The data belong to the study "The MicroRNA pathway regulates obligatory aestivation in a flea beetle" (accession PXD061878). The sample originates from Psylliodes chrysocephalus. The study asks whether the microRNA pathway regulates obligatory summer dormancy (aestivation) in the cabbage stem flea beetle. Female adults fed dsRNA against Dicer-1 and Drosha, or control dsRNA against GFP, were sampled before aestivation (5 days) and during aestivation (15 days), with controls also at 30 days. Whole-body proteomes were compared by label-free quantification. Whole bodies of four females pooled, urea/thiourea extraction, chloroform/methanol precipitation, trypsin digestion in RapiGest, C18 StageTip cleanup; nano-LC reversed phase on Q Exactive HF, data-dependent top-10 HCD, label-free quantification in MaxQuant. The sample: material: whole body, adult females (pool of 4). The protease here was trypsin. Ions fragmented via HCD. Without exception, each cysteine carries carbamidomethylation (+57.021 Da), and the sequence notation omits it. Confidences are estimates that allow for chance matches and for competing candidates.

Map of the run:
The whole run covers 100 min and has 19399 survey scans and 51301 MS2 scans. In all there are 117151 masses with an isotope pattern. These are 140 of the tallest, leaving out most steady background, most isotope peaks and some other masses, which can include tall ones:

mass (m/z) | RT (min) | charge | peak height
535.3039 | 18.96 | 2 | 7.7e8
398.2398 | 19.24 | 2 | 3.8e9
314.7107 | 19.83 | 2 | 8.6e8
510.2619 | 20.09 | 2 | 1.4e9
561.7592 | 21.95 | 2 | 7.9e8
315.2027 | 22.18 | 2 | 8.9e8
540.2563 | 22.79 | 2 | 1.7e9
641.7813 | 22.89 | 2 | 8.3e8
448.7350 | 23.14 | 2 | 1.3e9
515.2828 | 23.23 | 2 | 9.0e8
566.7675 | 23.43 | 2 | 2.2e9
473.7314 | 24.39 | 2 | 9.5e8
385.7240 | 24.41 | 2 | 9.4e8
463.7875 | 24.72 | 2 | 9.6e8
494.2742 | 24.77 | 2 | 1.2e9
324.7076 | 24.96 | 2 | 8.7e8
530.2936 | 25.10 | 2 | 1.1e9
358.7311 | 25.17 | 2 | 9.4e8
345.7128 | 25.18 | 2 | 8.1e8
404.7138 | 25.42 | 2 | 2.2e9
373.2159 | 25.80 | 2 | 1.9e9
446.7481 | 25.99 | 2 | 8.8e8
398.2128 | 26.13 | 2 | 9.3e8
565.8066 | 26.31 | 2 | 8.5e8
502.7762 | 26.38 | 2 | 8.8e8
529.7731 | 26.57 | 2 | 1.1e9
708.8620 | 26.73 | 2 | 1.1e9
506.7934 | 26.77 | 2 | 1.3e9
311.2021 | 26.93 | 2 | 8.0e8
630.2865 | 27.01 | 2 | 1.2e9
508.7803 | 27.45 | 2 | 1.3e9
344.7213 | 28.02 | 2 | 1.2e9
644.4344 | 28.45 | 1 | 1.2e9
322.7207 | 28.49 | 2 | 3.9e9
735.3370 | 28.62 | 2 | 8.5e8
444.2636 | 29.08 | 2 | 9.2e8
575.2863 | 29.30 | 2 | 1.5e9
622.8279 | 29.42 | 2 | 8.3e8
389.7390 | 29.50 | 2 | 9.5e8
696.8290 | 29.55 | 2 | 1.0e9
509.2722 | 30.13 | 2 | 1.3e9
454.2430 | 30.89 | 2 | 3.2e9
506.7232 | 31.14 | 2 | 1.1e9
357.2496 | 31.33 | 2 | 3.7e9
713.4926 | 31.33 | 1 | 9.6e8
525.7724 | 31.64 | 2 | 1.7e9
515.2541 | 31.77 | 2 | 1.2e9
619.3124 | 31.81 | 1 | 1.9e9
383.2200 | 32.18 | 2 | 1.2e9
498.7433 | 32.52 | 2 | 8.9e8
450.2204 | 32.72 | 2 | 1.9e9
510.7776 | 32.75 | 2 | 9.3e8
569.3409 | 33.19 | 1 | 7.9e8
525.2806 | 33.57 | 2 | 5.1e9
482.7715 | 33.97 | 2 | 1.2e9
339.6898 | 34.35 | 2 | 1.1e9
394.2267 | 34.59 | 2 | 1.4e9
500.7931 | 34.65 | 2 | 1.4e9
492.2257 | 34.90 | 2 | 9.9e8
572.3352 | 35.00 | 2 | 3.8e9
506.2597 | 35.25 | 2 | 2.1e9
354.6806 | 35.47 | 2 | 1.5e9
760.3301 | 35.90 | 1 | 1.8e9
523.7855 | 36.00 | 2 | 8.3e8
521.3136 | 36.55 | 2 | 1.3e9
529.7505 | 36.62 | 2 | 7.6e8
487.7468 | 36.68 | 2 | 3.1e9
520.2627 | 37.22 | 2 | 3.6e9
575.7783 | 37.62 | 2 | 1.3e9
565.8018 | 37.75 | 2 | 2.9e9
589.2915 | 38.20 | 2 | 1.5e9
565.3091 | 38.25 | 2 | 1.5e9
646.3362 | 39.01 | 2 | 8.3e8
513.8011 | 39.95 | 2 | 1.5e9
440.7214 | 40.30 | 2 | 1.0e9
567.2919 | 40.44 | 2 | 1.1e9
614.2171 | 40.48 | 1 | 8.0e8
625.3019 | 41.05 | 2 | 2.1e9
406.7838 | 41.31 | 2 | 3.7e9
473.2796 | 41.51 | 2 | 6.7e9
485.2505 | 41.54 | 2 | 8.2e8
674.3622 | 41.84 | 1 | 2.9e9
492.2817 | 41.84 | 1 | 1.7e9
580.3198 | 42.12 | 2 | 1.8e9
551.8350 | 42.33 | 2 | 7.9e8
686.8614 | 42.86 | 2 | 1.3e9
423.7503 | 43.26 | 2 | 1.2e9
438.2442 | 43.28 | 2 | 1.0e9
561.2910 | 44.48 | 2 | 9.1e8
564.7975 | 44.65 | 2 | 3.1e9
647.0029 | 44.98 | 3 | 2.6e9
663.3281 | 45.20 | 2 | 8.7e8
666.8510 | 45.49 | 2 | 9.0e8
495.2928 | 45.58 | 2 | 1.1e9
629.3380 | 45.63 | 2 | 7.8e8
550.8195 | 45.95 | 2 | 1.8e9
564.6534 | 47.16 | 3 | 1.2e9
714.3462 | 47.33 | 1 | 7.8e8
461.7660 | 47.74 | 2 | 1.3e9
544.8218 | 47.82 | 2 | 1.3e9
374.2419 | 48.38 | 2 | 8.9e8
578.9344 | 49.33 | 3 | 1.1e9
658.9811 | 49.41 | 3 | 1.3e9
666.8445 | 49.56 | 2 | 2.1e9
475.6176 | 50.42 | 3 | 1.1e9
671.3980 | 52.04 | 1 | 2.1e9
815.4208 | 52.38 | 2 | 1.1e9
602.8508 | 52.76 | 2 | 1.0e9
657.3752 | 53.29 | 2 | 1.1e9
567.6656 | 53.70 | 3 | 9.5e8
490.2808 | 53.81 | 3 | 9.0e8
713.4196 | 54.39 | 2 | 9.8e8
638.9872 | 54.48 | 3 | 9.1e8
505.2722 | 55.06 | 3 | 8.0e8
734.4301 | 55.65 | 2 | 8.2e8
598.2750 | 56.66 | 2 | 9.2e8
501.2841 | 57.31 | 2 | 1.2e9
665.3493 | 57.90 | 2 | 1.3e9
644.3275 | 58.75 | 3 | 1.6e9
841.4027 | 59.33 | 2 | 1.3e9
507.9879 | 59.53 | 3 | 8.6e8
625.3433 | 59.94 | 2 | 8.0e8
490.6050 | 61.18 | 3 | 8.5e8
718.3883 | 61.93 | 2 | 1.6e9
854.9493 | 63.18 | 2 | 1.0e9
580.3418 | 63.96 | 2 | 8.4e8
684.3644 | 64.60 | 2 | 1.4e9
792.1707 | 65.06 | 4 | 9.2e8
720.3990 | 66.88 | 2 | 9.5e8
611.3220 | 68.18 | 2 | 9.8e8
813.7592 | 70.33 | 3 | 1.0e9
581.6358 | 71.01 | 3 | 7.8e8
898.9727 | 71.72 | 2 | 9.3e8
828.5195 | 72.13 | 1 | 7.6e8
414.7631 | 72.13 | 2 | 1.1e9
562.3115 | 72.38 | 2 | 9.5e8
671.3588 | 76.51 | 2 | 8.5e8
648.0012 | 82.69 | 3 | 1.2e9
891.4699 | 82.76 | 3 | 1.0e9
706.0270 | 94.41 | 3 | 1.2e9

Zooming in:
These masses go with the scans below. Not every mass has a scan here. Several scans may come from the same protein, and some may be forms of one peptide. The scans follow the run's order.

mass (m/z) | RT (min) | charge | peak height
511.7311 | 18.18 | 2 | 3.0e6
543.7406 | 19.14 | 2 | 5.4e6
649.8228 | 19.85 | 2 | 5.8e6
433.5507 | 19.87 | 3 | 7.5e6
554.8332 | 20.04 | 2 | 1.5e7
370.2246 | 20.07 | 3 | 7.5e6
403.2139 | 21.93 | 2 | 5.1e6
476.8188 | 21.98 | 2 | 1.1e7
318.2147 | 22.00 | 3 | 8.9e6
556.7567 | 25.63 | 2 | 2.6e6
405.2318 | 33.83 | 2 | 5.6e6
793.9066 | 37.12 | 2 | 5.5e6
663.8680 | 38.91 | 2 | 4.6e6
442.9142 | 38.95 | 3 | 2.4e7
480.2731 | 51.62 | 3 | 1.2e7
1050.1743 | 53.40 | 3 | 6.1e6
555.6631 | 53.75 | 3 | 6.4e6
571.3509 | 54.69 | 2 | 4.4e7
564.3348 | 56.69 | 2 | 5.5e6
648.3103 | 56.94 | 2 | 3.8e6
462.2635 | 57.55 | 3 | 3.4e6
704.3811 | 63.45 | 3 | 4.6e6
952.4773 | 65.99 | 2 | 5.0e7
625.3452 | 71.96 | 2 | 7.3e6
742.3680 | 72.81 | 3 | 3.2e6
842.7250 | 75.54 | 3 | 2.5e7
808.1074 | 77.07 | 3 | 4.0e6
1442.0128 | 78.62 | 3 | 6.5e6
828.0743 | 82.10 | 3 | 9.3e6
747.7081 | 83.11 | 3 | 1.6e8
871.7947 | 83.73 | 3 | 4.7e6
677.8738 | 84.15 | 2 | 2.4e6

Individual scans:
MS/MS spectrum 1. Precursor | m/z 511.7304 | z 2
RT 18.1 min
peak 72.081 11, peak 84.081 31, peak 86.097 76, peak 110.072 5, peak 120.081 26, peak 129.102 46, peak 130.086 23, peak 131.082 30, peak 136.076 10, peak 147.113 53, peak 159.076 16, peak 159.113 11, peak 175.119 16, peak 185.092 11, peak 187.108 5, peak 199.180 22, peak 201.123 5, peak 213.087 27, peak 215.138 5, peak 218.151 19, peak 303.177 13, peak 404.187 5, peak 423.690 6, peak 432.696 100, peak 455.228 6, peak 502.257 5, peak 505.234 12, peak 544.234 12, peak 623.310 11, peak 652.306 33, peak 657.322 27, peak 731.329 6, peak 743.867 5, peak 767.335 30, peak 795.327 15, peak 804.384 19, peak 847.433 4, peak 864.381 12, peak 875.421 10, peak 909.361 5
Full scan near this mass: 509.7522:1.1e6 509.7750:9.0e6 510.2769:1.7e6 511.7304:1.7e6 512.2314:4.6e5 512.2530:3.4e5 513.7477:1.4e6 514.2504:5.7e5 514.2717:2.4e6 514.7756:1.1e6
Fragment annotation: L/I immonium (86.10), F immonium (120.08), y1 (175.12), a2 (201.12), y2 (303.18), y7 (909.36)
Top hit: IDNDFDQR (confidence 0.50); else something unlisted (confidence 0.50)
Source protein: Dynein heavy chain, cytoplasmic (PSYICH_LOCUS14417, A0A9P0D5D5), if the peptide is right

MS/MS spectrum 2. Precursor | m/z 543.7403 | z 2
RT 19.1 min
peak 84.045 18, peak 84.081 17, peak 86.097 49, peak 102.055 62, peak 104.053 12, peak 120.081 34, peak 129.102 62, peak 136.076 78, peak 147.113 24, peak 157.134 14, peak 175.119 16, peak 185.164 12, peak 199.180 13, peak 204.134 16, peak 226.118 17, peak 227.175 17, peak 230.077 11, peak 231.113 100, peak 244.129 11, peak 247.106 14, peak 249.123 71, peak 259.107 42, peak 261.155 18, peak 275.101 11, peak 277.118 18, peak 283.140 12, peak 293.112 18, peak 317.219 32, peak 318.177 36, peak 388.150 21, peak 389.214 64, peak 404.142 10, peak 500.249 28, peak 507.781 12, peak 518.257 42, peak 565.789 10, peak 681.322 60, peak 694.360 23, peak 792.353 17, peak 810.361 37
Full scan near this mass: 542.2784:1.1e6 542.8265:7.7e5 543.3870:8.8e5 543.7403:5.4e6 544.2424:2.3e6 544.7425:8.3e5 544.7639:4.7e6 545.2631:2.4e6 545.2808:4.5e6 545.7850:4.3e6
Fragment annotation: E-H2O immonium (84.05), K-NH3 immonium (84.08), a1 (102.06), F immonium (120.08), y1-H2O (129.10), Y immonium (136.08), y1 (147.11), y2-NH3 (244.13), a2 (249.12), b2-H2O (259.11), y2 (261.16), internal EY-H2O (275.10), b2 (277.12), internal EY (293.11), y3 (318.18), b3-H2O (388.15), y4 (389.21), y5-H2O (500.25), y5 (518.26), y6 (681.32), y7-H2O (792.35), y7 (810.36)
Top hit: EFEYEAGNK (confidence 0.99)
Source protein: Uncharacterized protein (PSYICH_LOCUS6839, A0A9P0CX45)

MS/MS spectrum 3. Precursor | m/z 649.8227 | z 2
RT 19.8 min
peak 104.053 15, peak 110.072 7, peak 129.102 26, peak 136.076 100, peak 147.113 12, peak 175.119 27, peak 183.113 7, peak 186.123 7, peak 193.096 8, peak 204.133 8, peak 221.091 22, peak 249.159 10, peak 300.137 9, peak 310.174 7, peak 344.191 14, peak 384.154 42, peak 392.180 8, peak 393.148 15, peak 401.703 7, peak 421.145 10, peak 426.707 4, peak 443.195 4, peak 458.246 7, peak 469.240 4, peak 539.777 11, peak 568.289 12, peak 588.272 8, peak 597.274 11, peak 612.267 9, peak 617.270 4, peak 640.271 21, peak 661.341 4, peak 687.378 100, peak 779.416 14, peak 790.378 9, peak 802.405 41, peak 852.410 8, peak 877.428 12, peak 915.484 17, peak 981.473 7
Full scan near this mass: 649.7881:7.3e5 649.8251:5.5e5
Fragment annotation: Y immonium (136.08), y1 (175.12), a2 (193.10), b2 (221.09), y6++ (344.19), b3 (384.15), internal YID (392.18), y7++ (401.70), y8++ (458.25), y9++ (539.78), y10++ (568.29), b5 (612.27), y6 (687.38), y7 (802.41), y8 (915.48)
Top hit: YGYIDPEGTKR (confidence 0.99)
Source protein: Uncharacterized protein (PSYICH_LOCUS6839, A0A9P0CX45)

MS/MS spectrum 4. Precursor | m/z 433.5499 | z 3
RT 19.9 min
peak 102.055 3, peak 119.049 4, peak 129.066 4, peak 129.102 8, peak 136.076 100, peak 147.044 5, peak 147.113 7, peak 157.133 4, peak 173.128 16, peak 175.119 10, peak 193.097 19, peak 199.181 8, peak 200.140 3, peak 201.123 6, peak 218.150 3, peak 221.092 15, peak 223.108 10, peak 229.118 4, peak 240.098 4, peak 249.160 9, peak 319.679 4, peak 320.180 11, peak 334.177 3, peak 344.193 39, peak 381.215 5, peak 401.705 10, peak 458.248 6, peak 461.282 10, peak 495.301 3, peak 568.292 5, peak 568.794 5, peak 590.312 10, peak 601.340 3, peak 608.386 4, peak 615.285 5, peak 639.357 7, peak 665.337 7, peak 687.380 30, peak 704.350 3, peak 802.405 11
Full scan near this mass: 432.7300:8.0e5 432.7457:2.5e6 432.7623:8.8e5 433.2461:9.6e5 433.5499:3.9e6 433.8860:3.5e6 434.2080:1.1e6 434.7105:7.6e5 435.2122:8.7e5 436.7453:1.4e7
The same neutral mass as scan 3, in a different charge state and at about the same time. Shared peaks include that scan's b2, y1, y6, y6++, y7, y7++, y8++ and y10++.
Fragment annotation: E immonium (102.06), Y immonium (136.08), y1 (175.12), a2 (193.10), internal ID-CO (201.12), b2 (221.09), internal ID (229.12), internal GYI (334.18), y6++ (344.19), y7++ (401.71), y8++ (458.25), y4 (461.28), y10++ (568.29), y10++ iso1 (568.79), y6 (687.38), y7 (802.41)
Top hit: YGYIDPEGTKR (confidence 0.99)
Source protein: Uncharacterized protein (PSYICH_LOCUS6839, A0A9P0CX45)

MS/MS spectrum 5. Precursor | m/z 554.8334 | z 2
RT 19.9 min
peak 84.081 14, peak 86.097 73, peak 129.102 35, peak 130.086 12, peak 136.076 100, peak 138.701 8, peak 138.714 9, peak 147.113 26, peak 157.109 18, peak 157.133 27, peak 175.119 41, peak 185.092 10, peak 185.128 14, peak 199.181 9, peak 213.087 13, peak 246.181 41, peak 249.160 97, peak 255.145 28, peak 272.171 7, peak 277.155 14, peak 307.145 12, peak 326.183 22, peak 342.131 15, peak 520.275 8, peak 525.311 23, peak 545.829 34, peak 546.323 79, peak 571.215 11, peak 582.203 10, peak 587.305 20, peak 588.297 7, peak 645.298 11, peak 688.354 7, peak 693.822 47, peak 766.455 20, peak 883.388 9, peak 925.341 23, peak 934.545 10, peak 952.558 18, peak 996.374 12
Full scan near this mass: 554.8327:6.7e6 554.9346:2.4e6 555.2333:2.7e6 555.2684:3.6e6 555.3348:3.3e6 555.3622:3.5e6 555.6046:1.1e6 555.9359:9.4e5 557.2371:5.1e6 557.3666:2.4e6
Fragment annotation: L/I immonium (86.10), y1-H2O (157.11), y1 (175.12), y3-NH3 (326.18), precursor-H2O++ (545.83), precursor-NH3++ (546.32), b7 (766.46), b9 (934.55), y9 (952.56)
Top hit: RPSQLALPAR (confidence 0.90)
Source protein: Uncharacterized protein (PSYICH_LOCUS6839, A0A9P0CX45)

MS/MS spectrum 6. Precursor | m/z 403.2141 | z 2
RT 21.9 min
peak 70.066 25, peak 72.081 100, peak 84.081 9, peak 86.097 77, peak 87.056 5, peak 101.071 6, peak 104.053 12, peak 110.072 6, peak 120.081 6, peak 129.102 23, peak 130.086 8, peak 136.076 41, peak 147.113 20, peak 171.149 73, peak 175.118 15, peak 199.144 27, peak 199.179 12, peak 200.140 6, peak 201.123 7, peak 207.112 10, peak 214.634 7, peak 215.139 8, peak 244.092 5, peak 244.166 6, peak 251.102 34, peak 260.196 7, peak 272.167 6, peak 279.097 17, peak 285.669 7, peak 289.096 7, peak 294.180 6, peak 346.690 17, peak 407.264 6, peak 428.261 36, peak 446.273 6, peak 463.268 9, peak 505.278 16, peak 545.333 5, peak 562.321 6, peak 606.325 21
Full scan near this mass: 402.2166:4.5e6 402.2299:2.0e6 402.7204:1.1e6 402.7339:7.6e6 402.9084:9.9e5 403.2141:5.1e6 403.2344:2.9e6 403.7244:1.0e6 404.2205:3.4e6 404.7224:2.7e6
Fragment annotation: no assignments
Top hit: none found

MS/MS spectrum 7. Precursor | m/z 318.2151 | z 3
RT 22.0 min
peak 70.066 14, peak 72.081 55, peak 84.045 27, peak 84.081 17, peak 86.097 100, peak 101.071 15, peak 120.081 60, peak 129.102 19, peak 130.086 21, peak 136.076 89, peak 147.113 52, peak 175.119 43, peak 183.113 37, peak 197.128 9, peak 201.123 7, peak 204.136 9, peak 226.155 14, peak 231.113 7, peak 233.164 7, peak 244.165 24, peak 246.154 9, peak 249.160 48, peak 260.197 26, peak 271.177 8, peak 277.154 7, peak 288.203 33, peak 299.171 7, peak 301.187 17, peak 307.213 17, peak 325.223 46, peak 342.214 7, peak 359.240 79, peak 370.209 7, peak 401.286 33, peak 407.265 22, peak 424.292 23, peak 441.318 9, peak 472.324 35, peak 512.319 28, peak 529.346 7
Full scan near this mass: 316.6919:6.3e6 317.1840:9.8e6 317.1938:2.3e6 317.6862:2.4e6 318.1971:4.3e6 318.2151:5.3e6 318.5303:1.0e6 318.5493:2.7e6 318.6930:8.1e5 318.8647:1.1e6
Fragment annotation: P immonium (70.07), V immonium (72.08), Q-NH3 immonium (84.05), K-NH3 immonium (84.08), L/I immonium (86.10), Q immonium (101.07), y1 (175.12), internal PV (197.13), b4-NH3++ (204.14), b2 (226.16), y2-NH3 (271.18), y2 (288.20), b3-H2O (307.21), b3 (325.22), y3 (401.29), b4-NH3 (407.27), b4 (424.29), y4-NH3 (512.32), y4 (529.35)
Top hit: KPVVQILR (confidence 0.99)
Source protein: Uncharacterized protein (PSYICH_LOCUS6839, A0A9P0CX45)

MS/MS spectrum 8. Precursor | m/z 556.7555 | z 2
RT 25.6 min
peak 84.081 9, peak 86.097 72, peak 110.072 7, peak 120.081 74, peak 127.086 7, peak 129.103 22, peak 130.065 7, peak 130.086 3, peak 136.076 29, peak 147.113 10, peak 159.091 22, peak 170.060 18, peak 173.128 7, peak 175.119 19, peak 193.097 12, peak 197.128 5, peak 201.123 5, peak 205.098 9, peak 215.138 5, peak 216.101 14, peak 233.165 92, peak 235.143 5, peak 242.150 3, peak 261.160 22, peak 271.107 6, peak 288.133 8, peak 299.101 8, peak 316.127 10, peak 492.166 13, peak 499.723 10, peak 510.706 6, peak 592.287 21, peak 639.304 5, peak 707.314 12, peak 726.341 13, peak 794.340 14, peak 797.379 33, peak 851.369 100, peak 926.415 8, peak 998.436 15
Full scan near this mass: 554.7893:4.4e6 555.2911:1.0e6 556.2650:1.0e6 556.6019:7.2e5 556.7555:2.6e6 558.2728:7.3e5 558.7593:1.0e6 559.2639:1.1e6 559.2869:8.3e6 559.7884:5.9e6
Fragment annotation: F immonium (120.08), W immonium (159.09), y1 (175.12), a2 (288.13), b2 (316.13), y5 (639.30), y6 (726.34), y7 (797.38), y8 (926.42)
Top hit: WEASSETFR (confidence 0.95)
Source protein: Dynein heavy chain, cytoplasmic (PSYICH_LOCUS14417, A0A9P0D5D5)
Probable co-eluting peptide: LFGSDSCVAR, 2+, precursor 556.26. Ions: b2 (261.16), y5 (592.29), y6 (707.31), y7 (794.34), y8 (851.37), y9 (998.44)

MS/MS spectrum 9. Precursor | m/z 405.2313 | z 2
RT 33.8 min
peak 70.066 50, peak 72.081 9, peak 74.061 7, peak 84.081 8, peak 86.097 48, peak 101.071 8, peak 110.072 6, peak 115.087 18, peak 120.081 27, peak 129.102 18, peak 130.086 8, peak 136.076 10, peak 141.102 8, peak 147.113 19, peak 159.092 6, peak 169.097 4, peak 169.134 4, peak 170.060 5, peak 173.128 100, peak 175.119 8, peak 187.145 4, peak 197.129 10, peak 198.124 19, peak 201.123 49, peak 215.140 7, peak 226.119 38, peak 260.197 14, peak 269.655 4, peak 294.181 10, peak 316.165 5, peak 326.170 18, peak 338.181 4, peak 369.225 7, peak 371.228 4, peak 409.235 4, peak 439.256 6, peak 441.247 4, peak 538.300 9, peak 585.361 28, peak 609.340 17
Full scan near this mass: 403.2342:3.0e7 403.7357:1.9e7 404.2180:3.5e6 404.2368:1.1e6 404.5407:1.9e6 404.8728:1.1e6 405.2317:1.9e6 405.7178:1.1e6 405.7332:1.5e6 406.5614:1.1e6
Fragment annotation: P immonium (70.07), V immonium (72.08), a1 (74.06), K-NH3 immonium (84.08), F immonium (120.08), y1-H2O (129.10), y1-NH3 (130.09), internal AP-CO (141.10), y1 (147.11), internal AP (169.10), a2 (173.13), b2 (201.12), y4++ (269.66), y2 (294.18), internal APF (316.17), y3 (441.25), y4 (538.30), y5 (609.34)
Top hit: TVAPFFK (confidence 0.99)
Source protein: Dynein heavy chain, cytoplasmic (PSYICH_LOCUS14417, A0A9P0D5D5)

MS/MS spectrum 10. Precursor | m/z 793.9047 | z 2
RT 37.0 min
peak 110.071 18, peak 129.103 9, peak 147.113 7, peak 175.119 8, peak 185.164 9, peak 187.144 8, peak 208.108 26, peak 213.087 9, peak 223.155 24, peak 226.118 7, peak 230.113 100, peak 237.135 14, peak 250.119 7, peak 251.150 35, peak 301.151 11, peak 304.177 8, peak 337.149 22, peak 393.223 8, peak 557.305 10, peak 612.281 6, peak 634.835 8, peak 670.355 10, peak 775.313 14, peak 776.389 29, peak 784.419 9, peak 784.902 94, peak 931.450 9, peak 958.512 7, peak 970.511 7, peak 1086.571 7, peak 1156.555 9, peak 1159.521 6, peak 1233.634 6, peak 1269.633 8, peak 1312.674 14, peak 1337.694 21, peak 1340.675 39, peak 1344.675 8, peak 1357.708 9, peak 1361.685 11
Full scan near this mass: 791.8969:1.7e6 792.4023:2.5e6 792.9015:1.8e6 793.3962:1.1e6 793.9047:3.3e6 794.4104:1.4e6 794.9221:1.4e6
Fragment annotation: b2-H2O (208.11), y2-NH3 (213.09), b2 (226.12), y2 (230.11), y3 (301.15), b3-NH3 (337.15), b5-NH3 (612.28), b10-H2O++ (634.84), b11-H2O++ (670.36), precursor-H2O++ (784.90), b7-NH3 (931.45), y8 (958.51), y9 (1086.57), b9-NH3 (1156.56), y10 (1233.63), b10-NH3 (1269.63), b11-NH3 (1340.68), y11-NH3 (1344.68), b11 (1357.71), y11 (1361.69)
Top hit: QPQFQYRPQLAPN (confidence 0.99)
Source protein: Uncharacterized protein (PSYICH_LOCUS6839, A0A9P0CX45)

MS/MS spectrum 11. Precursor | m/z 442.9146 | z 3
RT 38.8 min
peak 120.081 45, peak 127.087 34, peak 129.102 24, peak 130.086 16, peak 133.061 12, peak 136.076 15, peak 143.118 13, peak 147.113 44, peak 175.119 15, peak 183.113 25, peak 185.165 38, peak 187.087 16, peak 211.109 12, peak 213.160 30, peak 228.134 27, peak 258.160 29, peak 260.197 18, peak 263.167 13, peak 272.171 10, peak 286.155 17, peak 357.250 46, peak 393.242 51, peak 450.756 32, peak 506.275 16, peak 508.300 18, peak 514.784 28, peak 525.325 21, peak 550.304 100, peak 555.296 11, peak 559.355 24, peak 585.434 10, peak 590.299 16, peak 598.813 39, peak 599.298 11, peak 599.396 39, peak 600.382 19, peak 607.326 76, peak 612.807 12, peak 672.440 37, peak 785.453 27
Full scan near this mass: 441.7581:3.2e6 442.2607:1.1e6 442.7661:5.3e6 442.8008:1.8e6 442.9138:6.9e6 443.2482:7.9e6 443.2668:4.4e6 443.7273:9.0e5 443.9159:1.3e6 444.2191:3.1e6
Fragment annotation: F immonium (120.08), y1 (175.12), b2-NH3 (211.11), b2 (228.13), y4++ (263.17), y2 (272.17), y6++ (393.24), y7++ (450.76), y8-NH3++ (506.28), y4-NH3 (508.30), y8++ (514.78), y4 (525.33), y9++ (550.30), y10-NH3++ (598.81), y10++ (607.33)
Top hit: LNAQDFIPRPR (confidence 0.99)
Source protein: Uncharacterized protein (PSYICH_LOCUS6839, A0A9P0CX45)

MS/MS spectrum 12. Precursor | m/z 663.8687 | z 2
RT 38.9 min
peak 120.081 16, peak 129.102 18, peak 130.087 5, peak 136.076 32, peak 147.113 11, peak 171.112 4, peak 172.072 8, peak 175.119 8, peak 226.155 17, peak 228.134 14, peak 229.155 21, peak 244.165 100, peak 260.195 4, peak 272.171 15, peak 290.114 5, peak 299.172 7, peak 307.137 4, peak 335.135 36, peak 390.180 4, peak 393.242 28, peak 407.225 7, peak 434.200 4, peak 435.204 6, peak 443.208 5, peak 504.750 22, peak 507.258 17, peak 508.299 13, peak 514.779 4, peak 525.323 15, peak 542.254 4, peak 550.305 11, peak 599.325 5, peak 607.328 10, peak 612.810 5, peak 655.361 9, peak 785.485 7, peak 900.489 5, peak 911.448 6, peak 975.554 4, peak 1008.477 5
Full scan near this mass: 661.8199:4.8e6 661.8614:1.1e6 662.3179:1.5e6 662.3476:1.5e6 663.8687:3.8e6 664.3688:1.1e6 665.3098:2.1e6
The same neutral mass as scan 11, at another charge and at about the same time. The peaks in common include scan 11's b2, y1, y2, y4, y6++, y8++, y9++ and y10++.
Fragment annotation: F immonium (120.08), y1 (175.12), b2 (228.13), y2 (272.17), b3 (299.17), y6++ (393.24), y4-NH3 (508.30), y8++ (514.78), y4 (525.32), b5 (542.25), y9++ (550.31), y10++ (607.33), precursor-NH3++ (655.36), y6 (785.49), y7 (900.49)
Top hit: LNAQDFIPRPR (confidence 0.99)
Source protein: Uncharacterized protein (PSYICH_LOCUS6839, A0A9P0CX45)

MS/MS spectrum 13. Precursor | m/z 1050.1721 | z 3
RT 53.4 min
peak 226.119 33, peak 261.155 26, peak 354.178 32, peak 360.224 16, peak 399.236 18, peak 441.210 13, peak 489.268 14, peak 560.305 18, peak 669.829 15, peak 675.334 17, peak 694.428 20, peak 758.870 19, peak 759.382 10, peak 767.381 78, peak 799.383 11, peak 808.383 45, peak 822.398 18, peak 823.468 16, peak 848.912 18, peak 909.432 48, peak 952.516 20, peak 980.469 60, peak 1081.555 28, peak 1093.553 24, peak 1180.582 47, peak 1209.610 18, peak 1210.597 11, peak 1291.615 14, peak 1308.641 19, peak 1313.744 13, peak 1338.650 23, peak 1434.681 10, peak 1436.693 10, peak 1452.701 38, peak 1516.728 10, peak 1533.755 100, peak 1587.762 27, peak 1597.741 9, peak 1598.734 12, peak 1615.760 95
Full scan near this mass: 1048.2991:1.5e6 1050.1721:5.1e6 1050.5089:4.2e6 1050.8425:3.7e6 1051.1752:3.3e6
Fragment annotation: internal PQ (226.12), y2 (261.16), internal PQQ (354.18), y3 (360.22), b3 (399.24), internal PQQS (441.21), y4 (489.27), y5 (560.31), b11++ (669.83), y6 (675.33), b6 (694.43), y14-NH3++ (758.87), y14++ (767.38), b13-H2O++ (799.38), b13++ (808.38), y7 (822.40), b7 (823.47), y15++ (848.91), y8 (909.43), b8 (952.52), y9 (980.47), b9 (1081.56), y10 (1093.55), y11 (1180.58), b10 (1209.61), y12-NH3 (1291.62), y12 (1308.64), b11 (1338.65), b12-H2O (1434.68), y13 (1436.69), b12 (1452.70), y14-NH3 (1516.73), y14 (1533.76), a13 (1587.76), b13-H2O (1597.74), b13-NH3 (1598.73), b13 (1615.76)
Top hit: EIRPVVEEEQENYPQQSLASFDAEVNK (confidence 0.99)
Source protein: Uncharacterized protein (PSYICH_LOCUS6839, A0A9P0CX45)

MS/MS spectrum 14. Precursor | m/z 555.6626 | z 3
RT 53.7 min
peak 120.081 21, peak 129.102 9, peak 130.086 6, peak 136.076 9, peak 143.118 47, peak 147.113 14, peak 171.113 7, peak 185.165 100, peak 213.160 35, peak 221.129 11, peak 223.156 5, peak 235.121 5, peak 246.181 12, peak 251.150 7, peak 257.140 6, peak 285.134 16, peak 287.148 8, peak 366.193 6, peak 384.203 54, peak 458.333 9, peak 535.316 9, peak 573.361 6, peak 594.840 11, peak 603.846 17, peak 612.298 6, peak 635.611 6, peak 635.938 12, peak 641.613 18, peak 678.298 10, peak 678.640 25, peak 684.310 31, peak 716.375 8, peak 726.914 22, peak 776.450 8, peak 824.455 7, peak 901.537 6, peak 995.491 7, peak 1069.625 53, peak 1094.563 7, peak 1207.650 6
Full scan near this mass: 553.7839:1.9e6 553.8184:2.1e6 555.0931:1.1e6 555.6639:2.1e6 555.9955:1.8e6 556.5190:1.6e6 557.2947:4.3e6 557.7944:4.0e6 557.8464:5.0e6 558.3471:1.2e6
Fragment annotation: F immonium (120.08), y1-H2O (129.10), y1-NH3 (130.09), y1 (147.11), a2 (185.17), b2 (213.16), internal HP (235.12), y2 (246.18), internal FH-CO (257.14), internal FH (285.13), internal VFH (384.20), y4 (458.33), y10++ (535.32), y5 (573.36), y11-H2O++ (594.84), y11++ (603.85), internal PASQLD (612.30), y13++ (726.91), y14++ (776.45), y8 (901.54), y10 (1069.63), b11 (1207.65)
Top hit: LVVFHPASQLDVLVK (confidence 0.99)
Source protein: Nodal modulator 1 (PSYICH_LOCUS4463, A0A9P0GB56)

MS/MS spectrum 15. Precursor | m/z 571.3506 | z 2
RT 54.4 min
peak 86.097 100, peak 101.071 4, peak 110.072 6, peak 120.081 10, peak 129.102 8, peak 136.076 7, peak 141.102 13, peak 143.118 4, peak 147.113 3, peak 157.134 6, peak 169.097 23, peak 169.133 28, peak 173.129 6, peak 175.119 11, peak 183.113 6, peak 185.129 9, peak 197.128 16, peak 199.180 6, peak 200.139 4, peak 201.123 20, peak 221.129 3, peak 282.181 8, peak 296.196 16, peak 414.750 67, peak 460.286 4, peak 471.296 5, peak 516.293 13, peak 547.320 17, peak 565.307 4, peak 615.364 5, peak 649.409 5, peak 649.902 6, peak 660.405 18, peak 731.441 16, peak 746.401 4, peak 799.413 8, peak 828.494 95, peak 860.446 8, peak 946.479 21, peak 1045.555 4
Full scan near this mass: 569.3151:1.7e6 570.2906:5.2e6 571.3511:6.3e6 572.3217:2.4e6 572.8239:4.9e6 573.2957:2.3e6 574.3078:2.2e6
Fragment annotation: L/I immonium (86.10), internal PA-CO (141.10), internal AL-CO (157.13), internal PA (169.10), a2 (173.13), y1 (175.12), b2-H2O (183.11), internal AL (185.13), b2 (201.12), internal IPA (282.18), b3-H2O (296.20), y8++ (414.75), y4 (460.29), y9++ (471.30), y5 (547.32), y6 (660.41), y7 (731.44), y8 (828.49)
Top hit: LSIPALSTAIR (confidence 0.99)
Source protein: Uncharacterized protein (PSYICH_LOCUS6839, A0A9P0CX45)

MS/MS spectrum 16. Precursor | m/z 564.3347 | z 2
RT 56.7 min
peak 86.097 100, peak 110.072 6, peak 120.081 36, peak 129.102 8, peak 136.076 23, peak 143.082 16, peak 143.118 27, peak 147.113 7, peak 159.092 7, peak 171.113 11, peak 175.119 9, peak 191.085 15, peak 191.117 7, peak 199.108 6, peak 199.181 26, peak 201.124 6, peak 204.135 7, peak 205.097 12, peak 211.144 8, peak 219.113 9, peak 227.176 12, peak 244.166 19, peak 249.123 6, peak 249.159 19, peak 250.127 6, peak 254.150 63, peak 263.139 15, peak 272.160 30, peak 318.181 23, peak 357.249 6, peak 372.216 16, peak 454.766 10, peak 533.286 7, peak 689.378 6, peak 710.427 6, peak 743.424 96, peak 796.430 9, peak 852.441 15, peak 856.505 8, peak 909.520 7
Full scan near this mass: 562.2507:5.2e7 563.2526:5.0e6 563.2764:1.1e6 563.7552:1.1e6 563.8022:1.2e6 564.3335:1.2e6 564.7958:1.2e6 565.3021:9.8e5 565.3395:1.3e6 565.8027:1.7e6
Fragment annotation: L/I immonium (86.10), internal VA-CO (143.12), internal VA (171.11), y1 (175.12), internal II-CO (199.18), internal SI (201.12), internal IP (211.14), internal II (227.18), a3 (244.17), b3-H2O (254.15), b3 (272.16), y7++ (372.22), y5 (533.29), y7 (743.42), y8 (856.51)
Top hit: ASIIPLVAGMR (confidence 0.90)
Source protein: Dynein heavy chain, cytoplasmic (PSYICH_LOCUS14417, A0A9P0D5D5)

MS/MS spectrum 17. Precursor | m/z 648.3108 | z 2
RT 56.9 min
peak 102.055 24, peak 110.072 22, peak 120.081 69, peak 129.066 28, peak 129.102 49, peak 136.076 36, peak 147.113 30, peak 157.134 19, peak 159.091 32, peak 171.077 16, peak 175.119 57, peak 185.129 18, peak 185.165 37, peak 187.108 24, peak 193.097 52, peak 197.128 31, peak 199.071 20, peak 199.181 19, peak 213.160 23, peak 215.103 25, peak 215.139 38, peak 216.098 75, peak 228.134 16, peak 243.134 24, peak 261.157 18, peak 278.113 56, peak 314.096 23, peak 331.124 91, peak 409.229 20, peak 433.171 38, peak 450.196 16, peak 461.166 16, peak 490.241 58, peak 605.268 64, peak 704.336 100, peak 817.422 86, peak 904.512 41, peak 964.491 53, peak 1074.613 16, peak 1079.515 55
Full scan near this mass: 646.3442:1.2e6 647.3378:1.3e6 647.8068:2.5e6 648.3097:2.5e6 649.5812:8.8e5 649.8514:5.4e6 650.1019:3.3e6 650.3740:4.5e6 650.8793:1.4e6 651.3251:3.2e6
Fragment annotation: E immonium (102.06), F immonium (120.08), W immonium (159.09), y1 (175.12), internal LV-CO (185.17), internal VD-CO (187.11), b2-NH3 (199.07), internal LV (213.16), internal VD (215.10), b2 (216.10), b3-NH3 (314.10), b3 (331.12), b4-NH3 (461.17), y3 (490.24), y4 (605.27), y5 (704.34), y6 (817.42), y7 (964.49), y8 (1079.52)
Top hit: TNDFLVDWER picked at isotope +1 (confidence 0.99)
Source protein: Dynein heavy chain, cytoplasmic (PSYICH_LOCUS14417, A0A9P0D5D5)

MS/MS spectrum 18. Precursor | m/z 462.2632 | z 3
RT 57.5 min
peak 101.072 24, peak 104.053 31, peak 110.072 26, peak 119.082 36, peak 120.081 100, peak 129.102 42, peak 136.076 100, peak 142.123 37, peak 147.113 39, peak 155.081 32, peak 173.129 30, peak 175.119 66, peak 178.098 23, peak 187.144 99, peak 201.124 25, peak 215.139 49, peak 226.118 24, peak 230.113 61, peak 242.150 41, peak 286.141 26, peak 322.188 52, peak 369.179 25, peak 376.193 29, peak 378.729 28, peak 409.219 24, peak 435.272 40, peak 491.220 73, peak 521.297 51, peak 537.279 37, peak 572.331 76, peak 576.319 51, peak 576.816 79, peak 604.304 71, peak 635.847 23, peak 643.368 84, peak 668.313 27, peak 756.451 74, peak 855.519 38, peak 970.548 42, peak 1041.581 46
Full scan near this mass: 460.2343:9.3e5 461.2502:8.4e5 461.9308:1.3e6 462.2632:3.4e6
Fragment annotation: Q immonium (101.07), y1 (175.12), b2 (242.15), y3 (376.19), y4 (491.22), y5 (604.30)
Top hit: LQIPGASLLDNSR picked at isotope +1 (confidence 0.90)
Source protein: Uncharacterized protein (PSYICH_LOCUS6839, A0A9P0CX45)

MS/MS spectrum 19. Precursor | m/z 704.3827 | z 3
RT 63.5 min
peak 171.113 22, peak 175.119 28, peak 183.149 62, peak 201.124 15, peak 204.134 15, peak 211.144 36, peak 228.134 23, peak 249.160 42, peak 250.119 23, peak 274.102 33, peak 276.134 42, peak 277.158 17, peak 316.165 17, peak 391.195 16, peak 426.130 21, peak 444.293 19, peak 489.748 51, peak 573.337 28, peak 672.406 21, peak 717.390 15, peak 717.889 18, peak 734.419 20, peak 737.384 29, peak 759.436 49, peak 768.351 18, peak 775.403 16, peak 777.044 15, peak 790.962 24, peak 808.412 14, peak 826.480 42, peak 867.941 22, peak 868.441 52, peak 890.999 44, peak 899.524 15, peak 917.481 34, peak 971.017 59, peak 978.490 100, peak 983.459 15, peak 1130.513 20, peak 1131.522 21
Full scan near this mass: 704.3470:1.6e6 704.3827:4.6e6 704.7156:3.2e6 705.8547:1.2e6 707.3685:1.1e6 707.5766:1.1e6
Fragment annotation: b2 (171.11), y1 (175.12), y4 (444.29), y5 (573.34), y6 (672.41), y13++ (734.42), y7 (759.44), y14++ (790.96), y15++ (826.48), y16++ (891.00), y17++ (971.02)
Top hit: GICEAIRPLDNLSVEGLVR (confidence 0.99)
Source protein: Dynein heavy chain, cytoplasmic (PSYICH_LOCUS14417, A0A9P0D5D5)

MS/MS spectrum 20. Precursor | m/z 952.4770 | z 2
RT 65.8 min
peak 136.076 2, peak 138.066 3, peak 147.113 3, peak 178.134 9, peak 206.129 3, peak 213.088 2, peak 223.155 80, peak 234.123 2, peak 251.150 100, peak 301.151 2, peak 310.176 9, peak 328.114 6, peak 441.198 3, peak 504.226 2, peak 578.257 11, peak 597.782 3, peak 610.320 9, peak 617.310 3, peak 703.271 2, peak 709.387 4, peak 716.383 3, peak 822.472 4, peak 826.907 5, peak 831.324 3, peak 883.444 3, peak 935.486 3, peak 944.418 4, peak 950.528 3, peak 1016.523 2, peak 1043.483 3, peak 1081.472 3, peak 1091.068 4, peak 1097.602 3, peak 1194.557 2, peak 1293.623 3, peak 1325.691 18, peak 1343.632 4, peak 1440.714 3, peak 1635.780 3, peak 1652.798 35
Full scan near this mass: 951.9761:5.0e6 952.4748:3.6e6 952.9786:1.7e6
Fragment annotation: no assignments
Top hit: no peptide assigned

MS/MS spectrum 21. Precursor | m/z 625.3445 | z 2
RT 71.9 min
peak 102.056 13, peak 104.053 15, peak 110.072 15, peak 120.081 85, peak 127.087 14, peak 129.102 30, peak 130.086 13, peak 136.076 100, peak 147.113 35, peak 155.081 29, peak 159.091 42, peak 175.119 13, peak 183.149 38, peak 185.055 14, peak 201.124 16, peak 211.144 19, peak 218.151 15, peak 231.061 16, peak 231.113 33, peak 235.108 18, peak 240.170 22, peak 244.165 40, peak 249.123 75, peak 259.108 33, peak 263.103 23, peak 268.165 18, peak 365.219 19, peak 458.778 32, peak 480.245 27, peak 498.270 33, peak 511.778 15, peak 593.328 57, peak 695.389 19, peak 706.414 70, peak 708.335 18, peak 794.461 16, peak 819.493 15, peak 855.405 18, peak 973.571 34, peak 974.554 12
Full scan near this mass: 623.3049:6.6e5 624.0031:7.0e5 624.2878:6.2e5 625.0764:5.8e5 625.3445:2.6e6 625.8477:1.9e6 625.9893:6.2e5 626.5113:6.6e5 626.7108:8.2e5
Fragment annotation: a1 (102.06), F immonium (120.08), internal GP-CO (127.09), y1-H2O (129.10), y1-NH3 (130.09), y1 (147.11), internal GP (155.08), internal PI-CO (183.15), y2-NH3 (201.12), internal PI (211.14), y2 (218.15), internal DF-CO (235.11), a2 (249.12), b2-H2O (259.11), internal DF (263.10), internal GPI (268.17), y3 (365.22), y8++ (458.78), y4 (480.25), y5 (593.33), y6 (706.41), y7 (819.49), y9 (973.57)
Top hit: EFGPIIIDFAK (confidence 0.99)
Source protein: Dynein heavy chain, cytoplasmic (PSYICH_LOCUS14417, A0A9P0D5D5)

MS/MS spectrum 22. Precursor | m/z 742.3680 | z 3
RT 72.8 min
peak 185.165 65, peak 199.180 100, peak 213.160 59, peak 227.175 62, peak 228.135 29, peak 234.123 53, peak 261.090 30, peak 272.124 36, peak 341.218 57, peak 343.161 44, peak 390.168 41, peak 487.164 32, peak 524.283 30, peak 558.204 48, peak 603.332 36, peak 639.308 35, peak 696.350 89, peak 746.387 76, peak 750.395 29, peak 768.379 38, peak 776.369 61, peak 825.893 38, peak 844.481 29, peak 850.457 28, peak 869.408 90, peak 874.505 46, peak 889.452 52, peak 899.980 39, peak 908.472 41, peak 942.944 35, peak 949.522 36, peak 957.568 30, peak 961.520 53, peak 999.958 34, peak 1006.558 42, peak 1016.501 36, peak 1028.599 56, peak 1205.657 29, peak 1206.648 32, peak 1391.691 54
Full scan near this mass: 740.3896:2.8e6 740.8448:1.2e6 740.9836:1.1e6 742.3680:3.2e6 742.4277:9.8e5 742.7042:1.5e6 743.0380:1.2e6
Fragment annotation: a2 (199.18), b2 (227.18), internal LN (228.14), b3 (341.22), internal PYE (390.17), y4 (524.28), y5 (639.31), y11++ (696.35), y13++ (768.38), y6 (776.37), y14++ (825.89), y15++ (869.41), y7 (889.45), y16++ (942.94), y17++ (999.96), y11 (1391.69)
Top hit: LLNFSDGSPYEILHDYVSR (confidence 0.99)
Source protein: Dynein heavy chain, cytoplasmic (PSYICH_LOCUS14417, A0A9P0D5D5)

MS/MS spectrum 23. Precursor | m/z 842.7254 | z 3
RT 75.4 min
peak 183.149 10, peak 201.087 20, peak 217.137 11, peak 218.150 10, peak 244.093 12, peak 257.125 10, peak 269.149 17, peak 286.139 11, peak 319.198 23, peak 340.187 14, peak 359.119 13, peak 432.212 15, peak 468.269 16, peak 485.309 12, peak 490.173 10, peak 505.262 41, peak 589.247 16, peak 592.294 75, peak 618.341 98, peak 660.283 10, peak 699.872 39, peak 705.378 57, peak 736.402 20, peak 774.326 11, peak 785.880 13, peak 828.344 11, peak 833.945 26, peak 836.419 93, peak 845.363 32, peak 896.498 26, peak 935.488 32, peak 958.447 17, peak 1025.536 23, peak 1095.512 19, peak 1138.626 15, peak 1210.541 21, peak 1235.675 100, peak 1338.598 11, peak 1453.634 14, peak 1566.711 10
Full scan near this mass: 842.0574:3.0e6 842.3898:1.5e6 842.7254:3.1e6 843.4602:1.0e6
Fragment annotation: no assignments
Top hit: no reliable match

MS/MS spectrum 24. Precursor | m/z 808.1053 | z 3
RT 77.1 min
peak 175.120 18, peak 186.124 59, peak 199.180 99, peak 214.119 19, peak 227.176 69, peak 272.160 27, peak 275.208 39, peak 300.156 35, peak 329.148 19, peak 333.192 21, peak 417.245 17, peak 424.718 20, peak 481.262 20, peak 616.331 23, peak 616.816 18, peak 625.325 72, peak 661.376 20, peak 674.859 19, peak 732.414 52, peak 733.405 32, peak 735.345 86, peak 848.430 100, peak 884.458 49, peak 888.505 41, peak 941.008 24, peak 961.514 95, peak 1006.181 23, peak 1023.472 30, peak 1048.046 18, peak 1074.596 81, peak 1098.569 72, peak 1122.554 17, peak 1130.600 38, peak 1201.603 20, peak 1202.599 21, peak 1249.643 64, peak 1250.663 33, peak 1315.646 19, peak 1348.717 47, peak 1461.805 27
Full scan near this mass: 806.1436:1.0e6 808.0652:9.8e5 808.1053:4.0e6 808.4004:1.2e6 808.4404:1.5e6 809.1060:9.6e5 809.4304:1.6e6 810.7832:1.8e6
Fragment annotation: a2 (199.18), b2 (227.18), y2 (275.21), internal NDV (329.15), y7++ (424.72), y8++ (481.26), b11-NH3++ (616.82), b11++ (625.33), b12++ (674.86), y6 (735.35), y7 (848.43), y15++ (884.46), y16++ (941.01), y8 (961.51), y18++ (1048.05), y9 (1074.60), y19++ (1098.57), b11 (1249.64), b12 (1348.72), b13 (1461.81)
Top hit: LLTDVLHDLNDVLLICQGDKK (confidence 0.99)
Source protein: Dynein heavy chain, cytoplasmic (PSYICH_LOCUS14417, A0A9P0D5D5)

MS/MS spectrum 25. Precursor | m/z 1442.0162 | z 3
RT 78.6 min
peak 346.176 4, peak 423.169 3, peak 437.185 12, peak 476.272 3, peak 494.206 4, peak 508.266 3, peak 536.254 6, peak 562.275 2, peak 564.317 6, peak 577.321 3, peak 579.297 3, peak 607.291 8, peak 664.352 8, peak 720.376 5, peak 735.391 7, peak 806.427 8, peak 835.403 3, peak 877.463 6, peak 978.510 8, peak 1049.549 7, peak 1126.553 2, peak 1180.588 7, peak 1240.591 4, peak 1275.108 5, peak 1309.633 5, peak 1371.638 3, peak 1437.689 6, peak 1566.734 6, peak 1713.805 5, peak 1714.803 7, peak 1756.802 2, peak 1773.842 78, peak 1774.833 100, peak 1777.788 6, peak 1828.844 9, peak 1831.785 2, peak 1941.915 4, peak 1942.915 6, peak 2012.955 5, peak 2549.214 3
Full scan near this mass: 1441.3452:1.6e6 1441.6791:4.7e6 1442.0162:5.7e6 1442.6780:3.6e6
Fragment annotation: no assignments
Top hit: no reliable match

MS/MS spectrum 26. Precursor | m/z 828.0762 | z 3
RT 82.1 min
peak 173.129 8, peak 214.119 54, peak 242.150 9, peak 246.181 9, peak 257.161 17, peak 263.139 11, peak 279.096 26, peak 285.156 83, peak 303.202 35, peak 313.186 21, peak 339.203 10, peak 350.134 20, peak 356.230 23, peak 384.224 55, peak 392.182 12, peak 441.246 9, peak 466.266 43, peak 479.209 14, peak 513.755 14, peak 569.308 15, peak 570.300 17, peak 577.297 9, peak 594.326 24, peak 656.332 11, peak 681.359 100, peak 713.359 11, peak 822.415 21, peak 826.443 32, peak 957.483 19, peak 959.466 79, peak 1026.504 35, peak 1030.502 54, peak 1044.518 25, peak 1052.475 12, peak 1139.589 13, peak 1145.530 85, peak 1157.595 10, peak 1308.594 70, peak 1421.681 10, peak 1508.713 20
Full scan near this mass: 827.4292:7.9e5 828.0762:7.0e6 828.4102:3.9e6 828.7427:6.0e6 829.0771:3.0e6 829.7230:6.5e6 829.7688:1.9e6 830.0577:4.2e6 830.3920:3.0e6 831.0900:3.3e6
Fragment annotation: no assignments
Top hit: unidentified

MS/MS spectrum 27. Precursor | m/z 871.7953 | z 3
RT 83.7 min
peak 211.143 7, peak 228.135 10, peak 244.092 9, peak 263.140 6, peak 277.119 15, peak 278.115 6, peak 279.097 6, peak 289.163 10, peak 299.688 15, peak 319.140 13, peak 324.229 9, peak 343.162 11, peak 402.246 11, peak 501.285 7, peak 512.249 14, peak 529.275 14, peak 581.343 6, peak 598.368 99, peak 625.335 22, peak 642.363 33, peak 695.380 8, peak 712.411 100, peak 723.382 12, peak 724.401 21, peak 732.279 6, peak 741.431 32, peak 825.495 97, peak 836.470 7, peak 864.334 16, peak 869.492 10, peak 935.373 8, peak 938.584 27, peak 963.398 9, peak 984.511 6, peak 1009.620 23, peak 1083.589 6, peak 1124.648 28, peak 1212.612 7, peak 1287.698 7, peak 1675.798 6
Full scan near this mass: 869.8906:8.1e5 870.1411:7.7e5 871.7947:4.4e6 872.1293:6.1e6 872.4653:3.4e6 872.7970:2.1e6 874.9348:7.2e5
Fragment annotation: internal PL (211.14), internal VQ (228.14), internal QD (244.09), internal NY (278.12), internal YD (279.10), y2 (289.16), y5++ (299.69), b3 (319.14), internal PLL (324.23), internal VQD (343.16), y3 (402.25), a5 (501.29), b5-NH3 (512.25), b5 (529.28), y5-NH3 (581.34), y5 (598.37), b6-NH3 (625.34), b6 (642.36), y6-NH3 (695.38), y6 (712.41), b7-NH3 (724.40), b7 (741.43), y7 (825.50), b8 (869.49), y8 (938.58), b9 (984.51), y9 (1009.62), b10 (1083.59), y10 (1124.65), y11 (1287.70), b15 (1675.80)
Top hit: FGNPLLVQDVENYDAILNPVLNR (confidence 0.99)
Source protein: Dynein heavy chain, cytoplasmic (PSYICH_LOCUS14417, A0A9P0D5D5)

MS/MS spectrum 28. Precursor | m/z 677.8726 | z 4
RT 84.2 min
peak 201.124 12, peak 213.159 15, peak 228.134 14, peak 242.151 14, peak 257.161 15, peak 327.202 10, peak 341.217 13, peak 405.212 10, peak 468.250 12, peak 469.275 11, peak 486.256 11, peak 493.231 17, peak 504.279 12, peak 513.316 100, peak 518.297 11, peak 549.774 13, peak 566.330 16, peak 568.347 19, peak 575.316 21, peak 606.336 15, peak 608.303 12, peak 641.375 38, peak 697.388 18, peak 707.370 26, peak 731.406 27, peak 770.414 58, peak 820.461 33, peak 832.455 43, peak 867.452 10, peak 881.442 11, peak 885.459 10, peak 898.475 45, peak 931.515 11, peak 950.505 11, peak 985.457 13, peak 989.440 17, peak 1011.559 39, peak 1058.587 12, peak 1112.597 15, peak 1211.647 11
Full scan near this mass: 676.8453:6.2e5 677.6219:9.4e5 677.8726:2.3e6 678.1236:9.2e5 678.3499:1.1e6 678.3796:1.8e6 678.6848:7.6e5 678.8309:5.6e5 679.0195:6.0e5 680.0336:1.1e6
Fragment annotation: b2 (213.16), internal QV (228.13), internal LQ (242.15), y4++ (257.16), internal LNV (327.20), b3 (341.22), b4 (469.28), y4 (513.32), b5 (568.35), y5 (641.38), b6 (697.39), y6 (770.41), b8-H2O (867.45), y7-NH3 (881.44), b8 (885.46), y7 (898.48), y8 (1011.56), b10 (1112.60), b11 (1211.65)
Top hit: VLQQVESTLNVLADSVLQEQPQLR picked at isotope +1 (confidence 0.99)
Source protein: Dynein heavy chain, cytoplasmic (PSYICH_LOCUS14417, A0A9P0D5D5)

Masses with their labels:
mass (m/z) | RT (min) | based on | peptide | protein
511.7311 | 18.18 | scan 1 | IDNDFDQR (only a guess) | Dynein heavy chain, cytoplasmic (A0A9P0D5D5), if the peptide is right
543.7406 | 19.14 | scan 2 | EFEYEAGNK | Uncharacterized protein (A0A9P0CX45)
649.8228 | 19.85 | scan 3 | YGYIDPEGTKR | Uncharacterized protein (A0A9P0CX45)
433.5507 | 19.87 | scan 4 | YGYIDPEGTKR | Uncharacterized protein (A0A9P0CX45)
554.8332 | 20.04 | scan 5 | RPSQLALPAR | Uncharacterized protein (A0A9P0CX45)
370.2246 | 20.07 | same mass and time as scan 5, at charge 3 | RPSQLALPAR | Uncharacterized protein (A0A9P0CX45)
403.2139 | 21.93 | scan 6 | no label | -
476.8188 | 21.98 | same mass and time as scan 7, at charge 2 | KPVVQILR | Uncharacterized protein (A0A9P0CX45)
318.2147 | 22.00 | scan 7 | KPVVQILR | Uncharacterized protein (A0A9P0CX45)
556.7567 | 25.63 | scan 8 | WEASSETFR | Dynein heavy chain, cytoplasmic (A0A9P0D5D5)
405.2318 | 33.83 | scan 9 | TVAPFFK | Dynein heavy chain, cytoplasmic (A0A9P0D5D5)
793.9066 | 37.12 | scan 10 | QPQFQYRPQLAPN | Uncharacterized protein (A0A9P0CX45)
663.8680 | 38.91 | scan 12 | LNAQDFIPRPR | Uncharacterized protein (A0A9P0CX45)
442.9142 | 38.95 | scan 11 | LNAQDFIPRPR | Uncharacterized protein (A0A9P0CX45)
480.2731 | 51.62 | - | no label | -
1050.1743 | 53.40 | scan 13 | EIRPVVEEEQENYPQQSLASFDAEVNK | Uncharacterized protein (A0A9P0CX45)
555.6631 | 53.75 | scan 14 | LVVFHPASQLDVLVK | Nodal modulator 1 (A0A9P0GB56)
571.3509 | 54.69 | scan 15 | LSIPALSTAIR | Uncharacterized protein (A0A9P0CX45)
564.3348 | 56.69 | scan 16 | ASIIPLVAGMR | Dynein heavy chain, cytoplasmic (A0A9P0D5D5)
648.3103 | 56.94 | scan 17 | TNDFLVDWER picked at isotope +1 | Dynein heavy chain, cytoplasmic (A0A9P0D5D5)
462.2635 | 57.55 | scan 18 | LQIPGASLLDNSR picked at isotope +1 | Uncharacterized protein (A0A9P0CX45)
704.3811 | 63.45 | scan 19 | GICEAIRPLDNLSVEGLVR | Dynein heavy chain, cytoplasmic (A0A9P0D5D5)
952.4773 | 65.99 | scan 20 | no label | -
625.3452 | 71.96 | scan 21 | EFGPIIIDFAK | Dynein heavy chain, cytoplasmic (A0A9P0D5D5)
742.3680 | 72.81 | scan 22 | LLNFSDGSPYEILHDYVSR | Dynein heavy chain, cytoplasmic (A0A9P0D5D5)
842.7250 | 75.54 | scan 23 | no label | -
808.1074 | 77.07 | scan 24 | LLTDVLHDLNDVLLICQGDKK | Dynein heavy chain, cytoplasmic (A0A9P0D5D5)
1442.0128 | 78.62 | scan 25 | no label | -
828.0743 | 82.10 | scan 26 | no label | -
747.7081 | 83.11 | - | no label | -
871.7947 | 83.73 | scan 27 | FGNPLLVQDVENYDAILNPVLNR | Dynein heavy chain, cytoplasmic (A0A9P0D5D5)
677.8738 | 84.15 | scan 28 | VLQQVESTLNVLADSVLQEQPQLR picked at isotope +1 | Dynein heavy chain, cytoplasmic (A0A9P0D5D5)

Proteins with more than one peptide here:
- Scans 2, 3, 4, 5, 7, 10, 11, 12, 13, 15 and 18: 9 peptides of Uncharacterized protein (PSYICH_LOCUS6839, A0A9P0CX45). These scans cover residues 26-38, 47-105, 219-226, 263-282 and 315-327 of its 327 residues.
- Scans 8, 9, 16, 17, 19, 21, 22, 24, 27 and 28: 10 peptides of Dynein heavy chain, cytoplasmic (PSYICH_LOCUS14417, A0A9P0D5D5). These scans cover residues 138-163, 797-807, 1096-1106, 1249-1258, 1774-1797, 2796-2814, 3480-3488, 3620-3642 and 4419-4439 of its 4647 residues. Scan 1 may belong here too.